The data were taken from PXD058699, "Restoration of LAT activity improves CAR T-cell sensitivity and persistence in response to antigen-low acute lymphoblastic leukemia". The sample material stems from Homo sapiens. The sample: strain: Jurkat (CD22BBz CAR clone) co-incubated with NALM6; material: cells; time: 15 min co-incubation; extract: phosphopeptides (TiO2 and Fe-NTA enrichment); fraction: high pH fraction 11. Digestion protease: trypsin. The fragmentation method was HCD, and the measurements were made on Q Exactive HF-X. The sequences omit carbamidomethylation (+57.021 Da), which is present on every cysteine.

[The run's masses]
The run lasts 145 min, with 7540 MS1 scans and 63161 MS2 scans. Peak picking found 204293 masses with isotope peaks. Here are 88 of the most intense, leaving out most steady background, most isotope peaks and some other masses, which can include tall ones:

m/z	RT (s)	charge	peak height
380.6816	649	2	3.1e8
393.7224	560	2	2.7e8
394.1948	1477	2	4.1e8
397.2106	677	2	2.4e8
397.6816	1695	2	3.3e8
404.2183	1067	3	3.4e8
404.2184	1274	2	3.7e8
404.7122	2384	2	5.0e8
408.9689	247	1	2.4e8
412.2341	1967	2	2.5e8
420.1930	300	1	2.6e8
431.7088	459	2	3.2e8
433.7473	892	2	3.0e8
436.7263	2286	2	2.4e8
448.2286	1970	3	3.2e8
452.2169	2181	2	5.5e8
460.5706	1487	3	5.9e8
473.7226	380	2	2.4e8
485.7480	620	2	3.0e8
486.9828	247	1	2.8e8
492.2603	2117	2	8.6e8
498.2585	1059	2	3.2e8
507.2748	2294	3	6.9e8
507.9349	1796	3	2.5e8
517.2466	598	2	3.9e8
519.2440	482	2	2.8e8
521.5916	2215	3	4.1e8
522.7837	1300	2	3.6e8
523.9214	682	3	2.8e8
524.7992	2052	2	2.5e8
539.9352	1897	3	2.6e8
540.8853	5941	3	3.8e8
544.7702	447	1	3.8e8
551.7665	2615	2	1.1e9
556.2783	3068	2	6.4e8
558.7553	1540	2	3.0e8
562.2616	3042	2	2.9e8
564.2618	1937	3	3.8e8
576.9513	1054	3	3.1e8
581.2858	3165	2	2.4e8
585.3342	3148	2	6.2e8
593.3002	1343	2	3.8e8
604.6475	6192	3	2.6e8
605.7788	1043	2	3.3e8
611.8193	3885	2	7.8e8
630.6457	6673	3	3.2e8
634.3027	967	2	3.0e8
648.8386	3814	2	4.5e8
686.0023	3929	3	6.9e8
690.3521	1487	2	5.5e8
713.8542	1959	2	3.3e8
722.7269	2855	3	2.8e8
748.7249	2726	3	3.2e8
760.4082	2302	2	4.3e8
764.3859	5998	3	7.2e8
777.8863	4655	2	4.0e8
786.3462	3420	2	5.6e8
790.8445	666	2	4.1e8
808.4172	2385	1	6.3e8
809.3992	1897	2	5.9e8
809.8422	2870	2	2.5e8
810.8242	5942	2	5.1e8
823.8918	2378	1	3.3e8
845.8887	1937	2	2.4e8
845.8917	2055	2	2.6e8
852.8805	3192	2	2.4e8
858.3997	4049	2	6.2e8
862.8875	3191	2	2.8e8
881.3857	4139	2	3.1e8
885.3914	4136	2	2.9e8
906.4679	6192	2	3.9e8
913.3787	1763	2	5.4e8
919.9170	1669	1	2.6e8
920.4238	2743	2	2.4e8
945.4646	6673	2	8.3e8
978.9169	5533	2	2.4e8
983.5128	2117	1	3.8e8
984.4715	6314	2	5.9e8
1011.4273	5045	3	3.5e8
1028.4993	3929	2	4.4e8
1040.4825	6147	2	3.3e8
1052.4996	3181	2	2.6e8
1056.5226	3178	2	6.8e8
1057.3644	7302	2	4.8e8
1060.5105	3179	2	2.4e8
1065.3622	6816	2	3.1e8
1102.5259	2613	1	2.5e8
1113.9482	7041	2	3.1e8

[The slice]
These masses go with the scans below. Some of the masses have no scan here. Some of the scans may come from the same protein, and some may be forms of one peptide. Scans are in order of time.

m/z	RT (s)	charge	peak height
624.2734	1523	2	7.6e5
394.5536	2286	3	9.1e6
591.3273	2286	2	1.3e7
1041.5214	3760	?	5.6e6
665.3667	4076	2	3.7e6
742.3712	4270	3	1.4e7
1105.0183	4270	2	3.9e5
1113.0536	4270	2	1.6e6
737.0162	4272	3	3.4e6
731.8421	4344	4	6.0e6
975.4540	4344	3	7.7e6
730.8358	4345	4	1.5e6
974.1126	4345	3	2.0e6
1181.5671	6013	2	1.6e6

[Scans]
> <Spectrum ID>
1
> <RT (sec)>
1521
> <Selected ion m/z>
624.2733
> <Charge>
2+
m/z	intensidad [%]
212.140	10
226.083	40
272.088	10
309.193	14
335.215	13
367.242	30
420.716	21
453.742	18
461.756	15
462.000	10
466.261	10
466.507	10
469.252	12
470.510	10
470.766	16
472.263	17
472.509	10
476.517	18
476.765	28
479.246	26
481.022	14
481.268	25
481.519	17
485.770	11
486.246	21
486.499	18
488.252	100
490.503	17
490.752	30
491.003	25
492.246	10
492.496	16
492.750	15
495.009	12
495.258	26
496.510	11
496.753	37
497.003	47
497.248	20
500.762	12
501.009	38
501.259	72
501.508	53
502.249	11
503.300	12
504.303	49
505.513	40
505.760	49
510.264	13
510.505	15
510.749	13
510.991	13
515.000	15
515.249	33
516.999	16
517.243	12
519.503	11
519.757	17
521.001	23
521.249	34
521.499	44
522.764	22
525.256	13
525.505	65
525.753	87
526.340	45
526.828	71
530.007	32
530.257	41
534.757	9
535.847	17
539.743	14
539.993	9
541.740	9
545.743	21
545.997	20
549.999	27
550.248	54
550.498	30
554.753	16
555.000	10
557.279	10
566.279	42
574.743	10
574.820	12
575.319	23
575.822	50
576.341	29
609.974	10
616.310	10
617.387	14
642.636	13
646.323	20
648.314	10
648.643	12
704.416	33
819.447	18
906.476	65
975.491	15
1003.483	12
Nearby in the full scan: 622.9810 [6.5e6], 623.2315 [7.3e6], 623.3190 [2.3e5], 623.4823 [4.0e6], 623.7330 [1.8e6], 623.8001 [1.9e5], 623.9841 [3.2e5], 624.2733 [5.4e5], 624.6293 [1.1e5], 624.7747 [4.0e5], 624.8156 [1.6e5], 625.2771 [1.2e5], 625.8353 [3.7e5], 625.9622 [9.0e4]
Ion assignments: y3 +SVR[Label:13C(6)] (367.242), y4 +H (504.303), y5 +I (617.387), y5^2 (309.193), y6 +S (704.416), y7 +D (819.447), y8 +S (906.476), y8^2 (453.742), y9-H3PO4 (975.491), y9-H3PO4^2 (488.252)
Top hit: SSS[Phospho]SDSIHSVR[Label:13C(6)], 70%; or S[Phospho]SSSDSIHSVR[Label:13C(6)], 10%; or SS[Phospho]SSDSIHSVR[Label:13C(6)], 5%
The peaks do not settle the modification site.
Source protein: Protein phosphatase Slingshot homolog 1 (SSH1, Q8WYL5)

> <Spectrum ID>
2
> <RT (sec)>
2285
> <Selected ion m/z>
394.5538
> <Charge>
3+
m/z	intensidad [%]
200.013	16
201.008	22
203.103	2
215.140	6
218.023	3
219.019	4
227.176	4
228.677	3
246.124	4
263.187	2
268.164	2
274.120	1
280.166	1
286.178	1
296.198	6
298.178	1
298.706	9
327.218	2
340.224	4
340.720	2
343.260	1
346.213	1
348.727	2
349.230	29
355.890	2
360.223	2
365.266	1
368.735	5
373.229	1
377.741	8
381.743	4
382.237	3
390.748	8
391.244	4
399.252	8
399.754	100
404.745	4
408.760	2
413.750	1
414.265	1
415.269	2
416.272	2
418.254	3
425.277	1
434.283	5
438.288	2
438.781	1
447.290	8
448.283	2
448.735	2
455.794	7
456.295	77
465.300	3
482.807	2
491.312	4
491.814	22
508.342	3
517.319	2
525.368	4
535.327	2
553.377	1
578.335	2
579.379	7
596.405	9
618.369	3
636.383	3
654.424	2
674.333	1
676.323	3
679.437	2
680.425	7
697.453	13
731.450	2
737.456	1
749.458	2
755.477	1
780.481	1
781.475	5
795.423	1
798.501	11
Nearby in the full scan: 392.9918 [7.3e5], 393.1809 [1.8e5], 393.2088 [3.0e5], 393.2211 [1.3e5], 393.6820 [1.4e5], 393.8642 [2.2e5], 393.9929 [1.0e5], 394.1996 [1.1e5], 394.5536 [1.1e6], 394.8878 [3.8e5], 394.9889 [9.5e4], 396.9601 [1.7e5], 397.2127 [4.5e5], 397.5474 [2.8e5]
Ion assignments: y2 +R[Label:13C(6)]R[Label:13C(6)] (343.260), y3^2 +I (228.677), y6 +TAS[Phospho] (795.423), y7^2 +T (448.735), b3 +TAI (286.178), y4-H3PO4 (525.368), y4-H3PO4^2 (263.187), y5-H3PO4 (596.405), y5-H3PO4^2 (298.706), y6-H3PO4 (697.453), y6-H3PO4^2 (349.230), y7-H3PO4 (798.501), y7-H3PO4^2 (399.754), y8-H3PO4^2 (456.295), y9-H3PO4^2 (491.814), b3-H2O (268.164), TT internal (203.103), IT internal (215.140)
Top hit: TAITTAS[Phospho]IR[Label:13C(6)]R[Label:13C(6)], 99%
Source protein: Hyccin 2 (HYCC2, Q8IXS8)

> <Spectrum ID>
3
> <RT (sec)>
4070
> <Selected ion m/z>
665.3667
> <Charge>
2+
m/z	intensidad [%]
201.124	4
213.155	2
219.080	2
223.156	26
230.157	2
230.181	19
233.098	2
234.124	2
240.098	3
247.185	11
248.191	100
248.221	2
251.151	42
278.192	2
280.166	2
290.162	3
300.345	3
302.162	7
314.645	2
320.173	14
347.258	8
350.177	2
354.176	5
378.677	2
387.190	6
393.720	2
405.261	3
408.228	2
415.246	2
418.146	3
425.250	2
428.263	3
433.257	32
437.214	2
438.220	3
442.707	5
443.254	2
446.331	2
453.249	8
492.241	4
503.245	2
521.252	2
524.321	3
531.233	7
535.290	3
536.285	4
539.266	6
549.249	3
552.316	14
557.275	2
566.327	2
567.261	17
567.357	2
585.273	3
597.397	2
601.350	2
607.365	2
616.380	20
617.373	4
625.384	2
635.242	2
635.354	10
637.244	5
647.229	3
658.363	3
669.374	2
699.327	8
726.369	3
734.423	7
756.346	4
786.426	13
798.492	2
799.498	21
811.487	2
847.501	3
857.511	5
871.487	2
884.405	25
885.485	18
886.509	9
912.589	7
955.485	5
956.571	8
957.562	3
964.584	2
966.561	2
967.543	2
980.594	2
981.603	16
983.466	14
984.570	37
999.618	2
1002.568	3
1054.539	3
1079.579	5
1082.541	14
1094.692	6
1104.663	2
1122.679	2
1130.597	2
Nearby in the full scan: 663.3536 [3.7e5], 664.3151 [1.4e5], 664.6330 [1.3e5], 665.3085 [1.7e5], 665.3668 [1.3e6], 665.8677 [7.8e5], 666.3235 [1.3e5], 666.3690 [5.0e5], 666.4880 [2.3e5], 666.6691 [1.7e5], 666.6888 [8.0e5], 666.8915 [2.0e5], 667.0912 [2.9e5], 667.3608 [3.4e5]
Ion assignments: y2 +PK[Label:2H(4)] (248.191), y3 +V (347.258), y4 +V (446.331), y8 (799.498), y9 +L (912.589), y10 +S[Phospho] (1079.579), b2 +HL (251.151), b3 +S[Phospho] (418.146), b4 +L (531.233), b6 +PA (699.327), b7 +G (756.346), b7^2 (378.677), b8 +Q (884.405), b8^2 (442.707), b9 +V (983.466), b9^2 (492.241), b10 +V (1082.541), y2-H2O (230.181), y10-H3PO4 (981.603), y11-H3PO4 (1094.692), b3-H3PO4 (320.173), b4-H3PO4 (433.257), b6-H3PO4 (601.350), b7-H3PO4 (658.363), b8-H3PO4 (786.426), b8-H3PO4^2 (393.720), b9-H3PO4 (885.485), b9-H3PO4^2 (443.254), b10-H3PO4 (984.570), a2 (223.156), a9 (955.485), precursor-H3PO4^2 (616.380), PAGQ internal (354.176), PAGQV internal (453.249), PAGQVV internal (552.316)
Top hit: HLS[Phospho]LPAGQVVPK[Label:2H(4)], 99%
Source protein: Hyccin 2 (HYCC2, Q8IXS8)

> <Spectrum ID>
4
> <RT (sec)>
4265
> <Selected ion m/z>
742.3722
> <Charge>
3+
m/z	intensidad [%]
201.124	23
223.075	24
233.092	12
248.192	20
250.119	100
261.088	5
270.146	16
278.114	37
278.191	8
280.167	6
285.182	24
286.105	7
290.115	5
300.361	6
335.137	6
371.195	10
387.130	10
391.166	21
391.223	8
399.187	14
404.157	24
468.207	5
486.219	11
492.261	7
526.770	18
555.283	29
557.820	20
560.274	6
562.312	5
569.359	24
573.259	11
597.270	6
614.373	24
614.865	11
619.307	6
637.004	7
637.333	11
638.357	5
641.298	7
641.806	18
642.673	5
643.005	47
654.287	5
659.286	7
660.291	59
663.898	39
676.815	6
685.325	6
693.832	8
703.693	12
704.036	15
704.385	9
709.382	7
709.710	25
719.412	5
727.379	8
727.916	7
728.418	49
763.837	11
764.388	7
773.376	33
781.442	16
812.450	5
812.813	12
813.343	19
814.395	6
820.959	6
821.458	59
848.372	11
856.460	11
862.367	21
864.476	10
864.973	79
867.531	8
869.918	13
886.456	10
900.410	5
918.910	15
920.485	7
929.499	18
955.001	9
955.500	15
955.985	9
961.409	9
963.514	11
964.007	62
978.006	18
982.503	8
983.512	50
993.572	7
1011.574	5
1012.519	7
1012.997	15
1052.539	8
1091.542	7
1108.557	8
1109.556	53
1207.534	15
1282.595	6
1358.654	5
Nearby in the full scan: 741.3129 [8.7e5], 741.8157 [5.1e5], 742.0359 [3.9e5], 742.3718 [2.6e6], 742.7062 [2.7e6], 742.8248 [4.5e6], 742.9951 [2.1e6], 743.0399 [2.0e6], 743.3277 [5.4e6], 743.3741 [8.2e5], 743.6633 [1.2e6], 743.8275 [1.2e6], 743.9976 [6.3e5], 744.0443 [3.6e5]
Ion assignments: y2 +PR[Label:13C(6)] (278.191), y4 +ER[Label:13C(6)] (569.359), y4^2 (285.182), y6 +PD (781.442), y6^2 (391.223), y9^2 +NSK[Label:2H(4)] (557.820), y11^2 +VI (663.898), y12^2 +E (728.418), y13^2 +W (821.458), y14^2 +S (864.973), y15^2 +E (929.499), y16^2 +S[Phospho] (1012.997), b2 +SL (201.124), y12-H2O^2 (719.412), y13-H2O^2 (812.450), y14-NH3^2 (856.460), y15-H2O^2 (920.485), y16-H3PO4^2 (964.007), b3-H3PO4 (270.146), b4-H3PO4 (399.187), b5-H3PO4 (486.219), b8-H3PO4 (900.410), precursor-H3PO4^3 (709.710)
Top hit: SLS[Phospho]ESWEVINSK[Label:2H(4)]PDER[Label:13C(6)]PR[Label:13C(6)], 99%
Source protein: Reticulophagy regulator 1 (RETREG1, Q9H6L5)

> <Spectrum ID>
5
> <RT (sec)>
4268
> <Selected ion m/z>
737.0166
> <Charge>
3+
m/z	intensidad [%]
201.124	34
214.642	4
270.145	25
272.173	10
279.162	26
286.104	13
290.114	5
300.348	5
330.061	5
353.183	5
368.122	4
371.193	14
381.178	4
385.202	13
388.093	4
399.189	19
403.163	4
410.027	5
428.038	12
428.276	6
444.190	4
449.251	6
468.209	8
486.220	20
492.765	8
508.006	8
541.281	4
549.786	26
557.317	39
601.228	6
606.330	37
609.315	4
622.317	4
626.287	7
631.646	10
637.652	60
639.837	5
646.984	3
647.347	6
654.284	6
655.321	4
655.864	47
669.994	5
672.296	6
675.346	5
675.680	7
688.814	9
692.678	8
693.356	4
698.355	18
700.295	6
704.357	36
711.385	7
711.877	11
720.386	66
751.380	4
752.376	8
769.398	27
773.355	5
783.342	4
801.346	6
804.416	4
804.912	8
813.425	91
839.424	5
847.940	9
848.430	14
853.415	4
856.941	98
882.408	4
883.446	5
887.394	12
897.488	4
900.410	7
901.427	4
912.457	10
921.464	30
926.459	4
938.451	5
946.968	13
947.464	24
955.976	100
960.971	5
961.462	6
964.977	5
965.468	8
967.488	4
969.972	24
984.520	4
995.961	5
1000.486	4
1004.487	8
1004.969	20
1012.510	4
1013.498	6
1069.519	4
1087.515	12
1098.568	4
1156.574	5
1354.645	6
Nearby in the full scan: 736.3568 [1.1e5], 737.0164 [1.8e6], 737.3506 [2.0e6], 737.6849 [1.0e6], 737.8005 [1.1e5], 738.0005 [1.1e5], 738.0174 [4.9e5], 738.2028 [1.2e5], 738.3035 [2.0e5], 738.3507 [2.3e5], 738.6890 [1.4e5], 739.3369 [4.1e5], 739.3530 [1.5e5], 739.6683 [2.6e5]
Against scan 4, the neutral mass is about 16.07 Da lighter. Recurring here: scan 4's b2. Shifted by that mass, divided by the ion's charge: scan 4's y9^2 to 549.786, y11^2 to 655.864, y12^2 to 720.386, y13^2 to 813.425, y14^2 to 856.941.
Ion assignments: y2 +PR (272.173), y3 +R (428.276), y3^2 (214.642), y4 +E (557.317), y4^2 (279.162), y6 +PD (769.398), y6^2 (385.202), y7 +K (897.488), y7^2 (449.251), y8 +S (984.520), y8^2 (492.765), y9 +N (1098.568), y9^2 (549.786), y10^2 +I (606.330), y11^2 +V (655.864), y12^2 +E (720.386), y13^2 +W (813.425), y14^2 +S (856.941), y15^2 +E (921.464), y16^2 +S[Phospho] (1004.969), b2 +SL (201.124), b3 +S[Phospho] (368.122), y5-NH3 (655.321), y6-H2O (751.380), y6-NH3 (752.376), y11-NH3^2 (647.347), y12-H2O^2 (711.385), y12-NH3^2 (711.877), y13-H2O^2 (804.416), y13-NH3^2 (804.912), y14-H2O^2 (847.940), y14-NH3^2 (848.430), y15-H2O^2 (912.457), y16-H3PO4^2 (955.976), y16-H2O^2 (995.961), y17-H3PO4^2 (1012.510), b3-H3PO4 (270.145), b4-H3PO4 (399.189), b5-H3PO4 (486.220), b6-H3PO4 (672.296), b7-H3PO4 (801.346), b8-H3PO4 (900.410), b9-H3PO4 (1013.498), precursor-H3PO4^3 (704.357), ESW internal (403.163)
Top hit: SLS[Phospho]ESWEVINSKPDERPR, 98%
Source protein: Reticulophagy regulator 1 (RETREG1, Q9H6L5)

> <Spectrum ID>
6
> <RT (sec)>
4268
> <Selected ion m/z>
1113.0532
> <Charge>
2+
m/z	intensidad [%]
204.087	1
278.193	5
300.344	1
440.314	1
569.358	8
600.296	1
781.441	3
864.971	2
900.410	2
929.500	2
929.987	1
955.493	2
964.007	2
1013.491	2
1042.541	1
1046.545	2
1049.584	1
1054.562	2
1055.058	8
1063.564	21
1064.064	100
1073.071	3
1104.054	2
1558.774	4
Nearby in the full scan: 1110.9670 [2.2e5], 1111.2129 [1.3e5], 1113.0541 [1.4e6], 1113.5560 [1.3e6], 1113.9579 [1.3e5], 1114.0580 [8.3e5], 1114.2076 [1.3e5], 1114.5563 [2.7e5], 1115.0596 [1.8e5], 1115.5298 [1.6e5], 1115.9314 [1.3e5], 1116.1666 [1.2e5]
The same neutral mass as scan 4, in a different charge state and at about the same time. Recurring here: scan 4's y2, y4, y6, y14^2 and y15^2.
Ion assignments: y2 +PR[Label:13C(6)] (278.193), y3 +R[Label:13C(6)] (440.314), y4 +E (569.358), y6 +PD (781.441), y14^2 (864.971), y15^2 +E (929.500), y16-H3PO4^2 (964.007), b8-H3PO4 (900.410), b9-H3PO4 (1013.491), b14-H3PO4 (1558.774), precursor-H3PO4^2 (1064.064), precursor-H2O^2 (1104.054)
Top hit: SLS[Phospho]ESWEVINSK[Label:2H(4)]PDER[Label:13C(6)]PR[Label:13C(6)], 85%; or S[Phospho]LSESWEVINSK[Label:2H(4)]PDER[Label:13C(6)]PR[Label:13C(6)], 10%
The peaks do not settle the modification site.
Source protein: Reticulophagy regulator 1 (RETREG1, Q9H6L5)

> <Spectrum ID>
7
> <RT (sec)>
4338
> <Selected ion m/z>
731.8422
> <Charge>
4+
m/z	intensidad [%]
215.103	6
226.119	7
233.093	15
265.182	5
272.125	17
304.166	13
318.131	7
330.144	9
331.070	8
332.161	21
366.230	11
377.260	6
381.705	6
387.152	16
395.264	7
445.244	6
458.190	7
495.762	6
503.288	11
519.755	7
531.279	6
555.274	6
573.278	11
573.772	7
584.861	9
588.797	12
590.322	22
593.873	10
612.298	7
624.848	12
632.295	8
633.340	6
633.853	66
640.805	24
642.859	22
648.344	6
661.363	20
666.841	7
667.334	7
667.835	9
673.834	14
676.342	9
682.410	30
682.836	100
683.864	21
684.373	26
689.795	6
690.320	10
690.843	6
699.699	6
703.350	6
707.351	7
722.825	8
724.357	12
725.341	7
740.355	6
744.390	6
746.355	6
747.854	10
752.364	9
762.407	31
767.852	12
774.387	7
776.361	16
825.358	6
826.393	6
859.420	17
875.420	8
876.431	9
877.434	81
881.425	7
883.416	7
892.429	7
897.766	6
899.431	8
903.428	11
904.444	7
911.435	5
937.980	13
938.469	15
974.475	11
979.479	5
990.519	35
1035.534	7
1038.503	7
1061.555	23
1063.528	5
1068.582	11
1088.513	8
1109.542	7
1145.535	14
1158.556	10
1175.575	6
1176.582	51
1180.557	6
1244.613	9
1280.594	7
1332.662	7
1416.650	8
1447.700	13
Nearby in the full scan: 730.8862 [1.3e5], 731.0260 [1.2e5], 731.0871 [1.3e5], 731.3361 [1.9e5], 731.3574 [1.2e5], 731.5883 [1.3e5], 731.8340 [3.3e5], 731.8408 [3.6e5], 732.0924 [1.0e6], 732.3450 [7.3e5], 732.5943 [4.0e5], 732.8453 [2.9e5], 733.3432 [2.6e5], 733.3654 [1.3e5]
Ion assignments: y2 +NK[Label:2H(4)] (265.182), y3 +T (366.230), y4 +H (503.288), y5 +S (590.322), y6 +A (661.363), y7 +T (762.407), y7^2 (381.705), y8 +D (877.434), y9 +L (990.519), y9^2 (495.762), y10 +A (1061.555), y10^2 (531.279), y11 +D (1176.582), y11^2 (588.797), y13 +GV (1332.662), y13^2 (666.841), y14 +D (1447.700), y14^2 (724.357), y17^2 +NGV (859.420), y17^3 (573.278), b2 +YS[Phospho] (331.070), b12^2 (689.795), b15^2 +VDG (825.358), y7-H2O (744.390), b2-H3PO4 (233.093), b3-H3PO4 (332.161), b4-H3PO4 (445.244), b9-H3PO4 (1038.503), b9-H3PO4^2 (519.755), b10-H3PO4 (1109.542), b10-H3PO4^2 (555.274), b11-H3PO4^2 (612.298), b12-H3PO4 (1280.594), b12-H3PO4^2 (640.805), b14-H3PO4^2 (747.854), b15-H3PO4^2 (776.361), b17-H3PO4^2 (883.416), precursor-H3PO4^4 (707.351), VD internal (215.103), AEA internal (272.125), DGVD internal (387.152)
Top hit: YS[Phospho]VLQQHAEANGVDGVDALDTASHTNK[Label:2H(4)], 99%
Source protein: Sortilin (SORT1, Q99523)

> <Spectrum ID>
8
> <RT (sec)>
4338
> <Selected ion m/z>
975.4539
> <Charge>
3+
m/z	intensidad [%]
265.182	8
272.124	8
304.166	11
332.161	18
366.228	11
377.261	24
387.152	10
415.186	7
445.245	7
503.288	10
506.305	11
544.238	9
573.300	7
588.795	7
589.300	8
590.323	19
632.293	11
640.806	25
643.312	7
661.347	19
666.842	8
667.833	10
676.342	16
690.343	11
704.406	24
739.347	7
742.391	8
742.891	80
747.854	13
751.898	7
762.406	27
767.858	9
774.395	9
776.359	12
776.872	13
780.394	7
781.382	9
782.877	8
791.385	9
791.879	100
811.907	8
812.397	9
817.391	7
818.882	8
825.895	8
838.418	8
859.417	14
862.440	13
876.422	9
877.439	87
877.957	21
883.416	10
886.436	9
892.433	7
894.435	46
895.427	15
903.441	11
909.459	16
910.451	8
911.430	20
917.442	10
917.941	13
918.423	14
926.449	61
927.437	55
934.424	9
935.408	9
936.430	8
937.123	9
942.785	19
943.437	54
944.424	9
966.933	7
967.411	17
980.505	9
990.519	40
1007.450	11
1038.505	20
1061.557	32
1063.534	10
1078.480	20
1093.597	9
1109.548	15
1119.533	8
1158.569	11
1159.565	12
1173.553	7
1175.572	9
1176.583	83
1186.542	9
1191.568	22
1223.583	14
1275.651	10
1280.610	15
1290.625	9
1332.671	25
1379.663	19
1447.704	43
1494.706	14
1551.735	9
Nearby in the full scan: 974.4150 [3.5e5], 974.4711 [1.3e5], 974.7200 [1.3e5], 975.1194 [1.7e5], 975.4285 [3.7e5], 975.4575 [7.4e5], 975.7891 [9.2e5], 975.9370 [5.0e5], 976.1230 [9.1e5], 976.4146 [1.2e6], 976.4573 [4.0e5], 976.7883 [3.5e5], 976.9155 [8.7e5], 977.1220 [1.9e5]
Same neutral mass as scan 7, in a different charge state and at about the same time. Shared peaks include that scan's y9, y10, y11, y11^2, y13, y13^2, y14 and y17^2.
Ion assignments: y2 +NK[Label:2H(4)] (265.182), y3 +T (366.228), y4 +H (503.288), y5 +S (590.323), y7 +TA (762.406), y8 +D (877.439), y9 +L (990.519), y10 +A (1061.557), y11 +D (1176.583), y11^2 (588.795), y12 +V (1275.651), y13 +G (1332.671), y13^2 (666.842), y14 +D (1447.704), y17^2 +NGV (859.417), y23^2 (1191.568), b8 (1007.450), y11-H2O (1158.569), y11-NH3 (1159.565), y18-NH3^2 (886.436), b3-H3PO4 (332.161), b4-H3PO4 (445.245), b5-H3PO4 (573.300), b7-H3PO4 (838.418), b8-H3PO4 (909.459), b9-H3PO4 (1038.505), b10-H3PO4 (1109.548), b11-H3PO4 (1223.583), b12-H3PO4 (1280.610), b12-H3PO4^2 (640.806), b13-H3PO4 (1379.663), b13-H3PO4^2 (690.343), b14-H3PO4 (1494.706), b14-H3PO4^2 (747.854), b15-H3PO4 (1551.735), b15-H3PO4^2 (776.359), b16-H3PO4^2 (825.895), b17-H3PO4^2 (883.416), precursor-H3PO4^3 (942.785), AEA internal (272.124), DGVD internal (387.152), DALD internal (415.186), y11^2 isotope (589.300)
Top hit: YS[Phospho]VLQQHAEANGVDGVDALDTASHTNK[Label:2H(4)], 99%
Source protein: Sortilin (SORT1, Q99523)

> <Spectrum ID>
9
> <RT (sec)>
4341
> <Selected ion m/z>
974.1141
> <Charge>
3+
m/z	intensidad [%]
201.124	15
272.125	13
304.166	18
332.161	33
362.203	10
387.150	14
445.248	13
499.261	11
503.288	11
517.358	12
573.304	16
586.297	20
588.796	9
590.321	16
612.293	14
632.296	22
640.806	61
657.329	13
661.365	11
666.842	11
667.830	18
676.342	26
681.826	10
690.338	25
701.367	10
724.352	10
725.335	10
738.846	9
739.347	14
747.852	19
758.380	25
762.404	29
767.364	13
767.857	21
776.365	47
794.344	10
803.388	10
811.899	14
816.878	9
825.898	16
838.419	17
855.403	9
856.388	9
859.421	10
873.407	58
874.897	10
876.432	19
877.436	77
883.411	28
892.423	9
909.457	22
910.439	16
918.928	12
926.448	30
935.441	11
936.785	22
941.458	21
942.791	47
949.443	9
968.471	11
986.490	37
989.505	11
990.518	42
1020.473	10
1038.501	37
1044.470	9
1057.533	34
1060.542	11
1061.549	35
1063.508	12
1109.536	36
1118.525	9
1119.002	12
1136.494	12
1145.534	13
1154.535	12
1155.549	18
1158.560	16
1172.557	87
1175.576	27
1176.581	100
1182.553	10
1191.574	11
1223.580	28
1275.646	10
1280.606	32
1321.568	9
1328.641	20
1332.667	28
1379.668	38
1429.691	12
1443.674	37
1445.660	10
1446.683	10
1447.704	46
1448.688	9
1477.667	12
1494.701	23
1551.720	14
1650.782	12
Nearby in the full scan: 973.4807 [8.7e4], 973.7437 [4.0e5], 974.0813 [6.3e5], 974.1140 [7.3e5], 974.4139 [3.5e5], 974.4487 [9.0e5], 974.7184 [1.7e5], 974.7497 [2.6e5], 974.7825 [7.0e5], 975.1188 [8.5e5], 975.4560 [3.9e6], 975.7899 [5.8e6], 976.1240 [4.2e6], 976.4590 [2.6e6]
Relative to scan 7, this peptide measures about 4.02 Da lighter. Moved by the same mass: that scan's y3 to 362.203, y4 to 499.261, y5 to 586.297, y6 to 657.329, y7 to 758.380.
Ion assignments: y3 +TNK (362.203), y4 +H (499.261), y5 +S (586.297), y6 +A (657.329), y7 +T (758.380), y8 +D (873.407), y9 +L (986.490), y10 +A (1057.533), y11 +D (1172.557), y13 +GV (1328.641), y14 +D (1443.674), b9 (1136.494), b11 +AN (1321.568), b13 +GV (1477.667), b16^2 +DGV (874.897), y8-H2O (855.403), y8-NH3 (856.388), y9-H2O (968.471), y11-H2O (1154.535), y11-NH3 (1155.549), b3-H3PO4 (332.161), b4-H3PO4 (445.248), b5-H3PO4 (573.304), b6-H3PO4 (701.367), b7-H3PO4 (838.419), b8-H3PO4 (909.457), b9-H3PO4 (1038.501), b10-H3PO4 (1109.536), b11-H3PO4 (1223.580), b11-H3PO4^2 (612.293), b12-H3PO4 (1280.606), b12-H3PO4^2 (640.806), b13-H3PO4 (1379.668), b13-H3PO4^2 (690.338), b14-H3PO4 (1494.701), b14-H3PO4^2 (747.852), b15-H3PO4 (1551.720), b15-H3PO4^2 (776.365), b16-H3PO4 (1650.782), b16-H3PO4^2 (825.898), b17-H3PO4^2 (883.411), b18-H3PO4^2 (918.928), precursor-H3PO4^3 (941.458), AEA internal (272.125), DGVD internal (387.150)
Top hit: YS[Phospho]VLQQHAEANGVDGVDALDTASHTNK, 99%
Source protein: Sortilin (SORT1, Q99523)

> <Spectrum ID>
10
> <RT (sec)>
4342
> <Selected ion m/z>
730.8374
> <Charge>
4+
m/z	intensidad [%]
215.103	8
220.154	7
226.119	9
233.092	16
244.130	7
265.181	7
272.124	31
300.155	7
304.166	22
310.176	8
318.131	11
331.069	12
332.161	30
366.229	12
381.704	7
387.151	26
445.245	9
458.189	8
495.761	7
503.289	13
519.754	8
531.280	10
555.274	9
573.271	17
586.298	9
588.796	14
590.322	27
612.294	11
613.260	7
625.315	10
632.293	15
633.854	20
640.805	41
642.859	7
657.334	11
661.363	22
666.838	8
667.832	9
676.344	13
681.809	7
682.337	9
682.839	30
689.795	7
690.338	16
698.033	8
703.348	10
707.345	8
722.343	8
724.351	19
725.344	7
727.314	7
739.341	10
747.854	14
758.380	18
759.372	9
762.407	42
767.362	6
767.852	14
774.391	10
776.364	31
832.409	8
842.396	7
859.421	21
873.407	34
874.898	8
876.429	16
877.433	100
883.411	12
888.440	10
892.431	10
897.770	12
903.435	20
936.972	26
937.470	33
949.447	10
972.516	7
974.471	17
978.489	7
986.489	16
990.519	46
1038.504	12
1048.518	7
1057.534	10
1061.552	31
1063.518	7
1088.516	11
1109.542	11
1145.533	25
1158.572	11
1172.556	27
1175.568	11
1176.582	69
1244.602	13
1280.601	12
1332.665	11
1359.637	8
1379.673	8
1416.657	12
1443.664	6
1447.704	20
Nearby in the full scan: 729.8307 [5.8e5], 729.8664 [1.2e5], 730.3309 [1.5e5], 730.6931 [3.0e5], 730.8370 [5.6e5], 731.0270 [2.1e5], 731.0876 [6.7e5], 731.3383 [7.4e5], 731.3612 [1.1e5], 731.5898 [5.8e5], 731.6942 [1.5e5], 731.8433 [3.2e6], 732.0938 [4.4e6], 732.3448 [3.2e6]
Same neutral mass as scan 9, in a different charge state and at about the same time. The peaks in common include that scan's y5, y6, y7, y8, y9, y10, y11 and y14.
Ion assignments: y5 (586.298), y6 +A (657.334), y7 +T (758.380), y8 +D (873.407), y9 +L (986.489), y10 +A (1057.534), y11 +D (1172.556), y14 +DGV (1443.664), y14^2 (722.343), b2 +YS[Phospho] (331.069), b12^2 (689.795), b13^2 +V (739.341), b16^2 +DGV (874.898), y2-NH3 (244.130), b2-H3PO4 (233.092), b3-H3PO4 (332.161), b4-H3PO4 (445.245), b9-H3PO4 (1038.504), b9-H3PO4^2 (519.754), b10-H3PO4 (1109.542), b10-H3PO4^2 (555.274), b11-H3PO4^2 (612.294), b12-H3PO4 (1280.601), b12-H3PO4^2 (640.805), b13-H3PO4 (1379.673), b13-H3PO4^2 (690.338), b14-H3PO4^2 (747.854), b15-H3PO4^2 (776.364), b17-H3PO4^2 (883.411), AEA internal (272.124), DAL internal (300.155), DGVD internal (387.151)
Top hit: YS[Phospho]VLQQHAEANGVDGVDALDTASHTNK, 99%
Source protein: Sortilin (SORT1, Q99523)

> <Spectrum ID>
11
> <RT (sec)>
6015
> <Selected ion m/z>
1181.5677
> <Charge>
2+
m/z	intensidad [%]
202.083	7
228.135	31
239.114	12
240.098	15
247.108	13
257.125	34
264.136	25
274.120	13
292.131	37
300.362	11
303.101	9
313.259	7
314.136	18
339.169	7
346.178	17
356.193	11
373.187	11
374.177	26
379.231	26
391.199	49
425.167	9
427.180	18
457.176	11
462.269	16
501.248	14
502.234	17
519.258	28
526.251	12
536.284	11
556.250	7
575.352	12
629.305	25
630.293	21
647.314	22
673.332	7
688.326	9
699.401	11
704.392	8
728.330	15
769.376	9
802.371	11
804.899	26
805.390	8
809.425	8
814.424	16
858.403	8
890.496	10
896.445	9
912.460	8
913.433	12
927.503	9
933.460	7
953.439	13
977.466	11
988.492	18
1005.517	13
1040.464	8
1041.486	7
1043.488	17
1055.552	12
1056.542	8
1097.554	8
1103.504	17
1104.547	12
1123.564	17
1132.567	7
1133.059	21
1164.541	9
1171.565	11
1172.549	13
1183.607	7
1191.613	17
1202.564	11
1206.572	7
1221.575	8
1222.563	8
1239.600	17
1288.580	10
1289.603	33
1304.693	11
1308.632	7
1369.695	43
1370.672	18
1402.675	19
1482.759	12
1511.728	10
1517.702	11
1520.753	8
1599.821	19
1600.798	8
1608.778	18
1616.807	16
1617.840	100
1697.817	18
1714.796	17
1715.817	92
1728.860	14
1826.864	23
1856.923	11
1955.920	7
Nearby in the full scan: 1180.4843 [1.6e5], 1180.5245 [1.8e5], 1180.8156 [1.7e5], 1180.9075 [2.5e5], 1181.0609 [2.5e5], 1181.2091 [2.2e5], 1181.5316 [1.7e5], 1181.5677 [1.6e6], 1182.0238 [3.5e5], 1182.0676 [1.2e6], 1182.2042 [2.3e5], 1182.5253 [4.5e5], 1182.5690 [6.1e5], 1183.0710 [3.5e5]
Ion assignments: y3 +PMK[Label:2H(4)] (379.231), y5 +LT[Phospho] (673.332), y6 +E (802.371), y9 +DSV (1103.504), y10 +V (1202.564), y11 +S (1289.603), y12 +L (1402.675), y13 +D (1517.702), y15 +PT (1715.817), y15^2 (858.403), b2 +QY (292.131), b3 +V (391.199), b4 +Q (519.258), b5 +Q (647.314), y4-H3PO4 (462.269), y5-H3PO4 (575.352), y6-H3PO4 (704.392), y8-H3PO4 (890.496), y9-H3PO4 (1005.517), y11-H3PO4 (1191.613), y12-H3PO4 (1304.693), y15-H3PO4 (1617.840), y15-H2O (1697.817), y15-H3PO4^2 (809.425), y16-NH3 (1826.864), y16-H2O^2 (913.433), y17-H2O^2 (977.466), b2-H2O (274.120), b3-H2O (373.187), b3-NH3 (374.177), b4-H2O (501.248), b4-NH3 (502.234), b5-H2O (629.305), b5-NH3 (630.293), a2 (264.136), precursor-H3PO4^2 (1132.567), precursor-H2O^2 (1172.549), VQ internal (228.135), QQ internal (257.125), PTD internal (314.136), VQQ internal (356.193)
Top hit: QYVQQPTDLSVDSVELT[Phospho]PMK[Label:2H(4)], 99%
Source protein: Hyccin 2 (HYCC2, Q8IXS8)

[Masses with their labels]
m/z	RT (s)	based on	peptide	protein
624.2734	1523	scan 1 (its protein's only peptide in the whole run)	SSS[Phospho]SDSIHSVR[Label:13C(6)] (site uncertain)	SSH1 (rests on one peptide)
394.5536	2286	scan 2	TAITTAS[Phospho]IR[Label:13C(6)]R[Label:13C(6)]	HYCC2
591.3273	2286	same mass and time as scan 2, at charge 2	TAITTAS[Phospho]IR[Label:13C(6)]R[Label:13C(6)]	HYCC2
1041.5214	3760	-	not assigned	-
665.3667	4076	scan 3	HLS[Phospho]LPAGQVVPK[Label:2H(4)]	HYCC2
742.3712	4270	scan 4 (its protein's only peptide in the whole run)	SLS[Phospho]ESWEVINSK[Label:2H(4)]PDER[Label:13C(6)]PR[Label:13C(6)]	RETREG1 (rests on one peptide)
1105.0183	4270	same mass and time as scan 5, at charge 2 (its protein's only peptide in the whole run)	SLS[Phospho]ESWEVINSKPDERPR	RETREG1 (rests on one peptide)
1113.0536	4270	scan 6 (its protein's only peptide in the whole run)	SLS[Phospho]ESWEVINSK[Label:2H(4)]PDER[Label:13C(6)]PR[Label:13C(6)] (site uncertain)	RETREG1 (rests on one peptide)
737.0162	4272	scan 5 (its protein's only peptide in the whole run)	SLS[Phospho]ESWEVINSKPDERPR	RETREG1 (rests on one peptide)
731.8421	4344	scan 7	YS[Phospho]VLQQHAEANGVDGVDALDTASHTNK[Label:2H(4)]	SORT1
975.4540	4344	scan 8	YS[Phospho]VLQQHAEANGVDGVDALDTASHTNK[Label:2H(4)]	SORT1
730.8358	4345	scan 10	YS[Phospho]VLQQHAEANGVDGVDALDTASHTNK	SORT1
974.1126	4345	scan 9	YS[Phospho]VLQQHAEANGVDGVDALDTASHTNK	SORT1
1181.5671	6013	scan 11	QYVQQPTDLSVDSVELT[Phospho]PMK[Label:2H(4)]	HYCC2

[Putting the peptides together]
- Scans 2, 3 and 11: 3 peptides of Hyccin 2 (HYCC2, Q8IXS8). These scans cover residues 315-324, 407-426 and 428-439 of its 530 residues.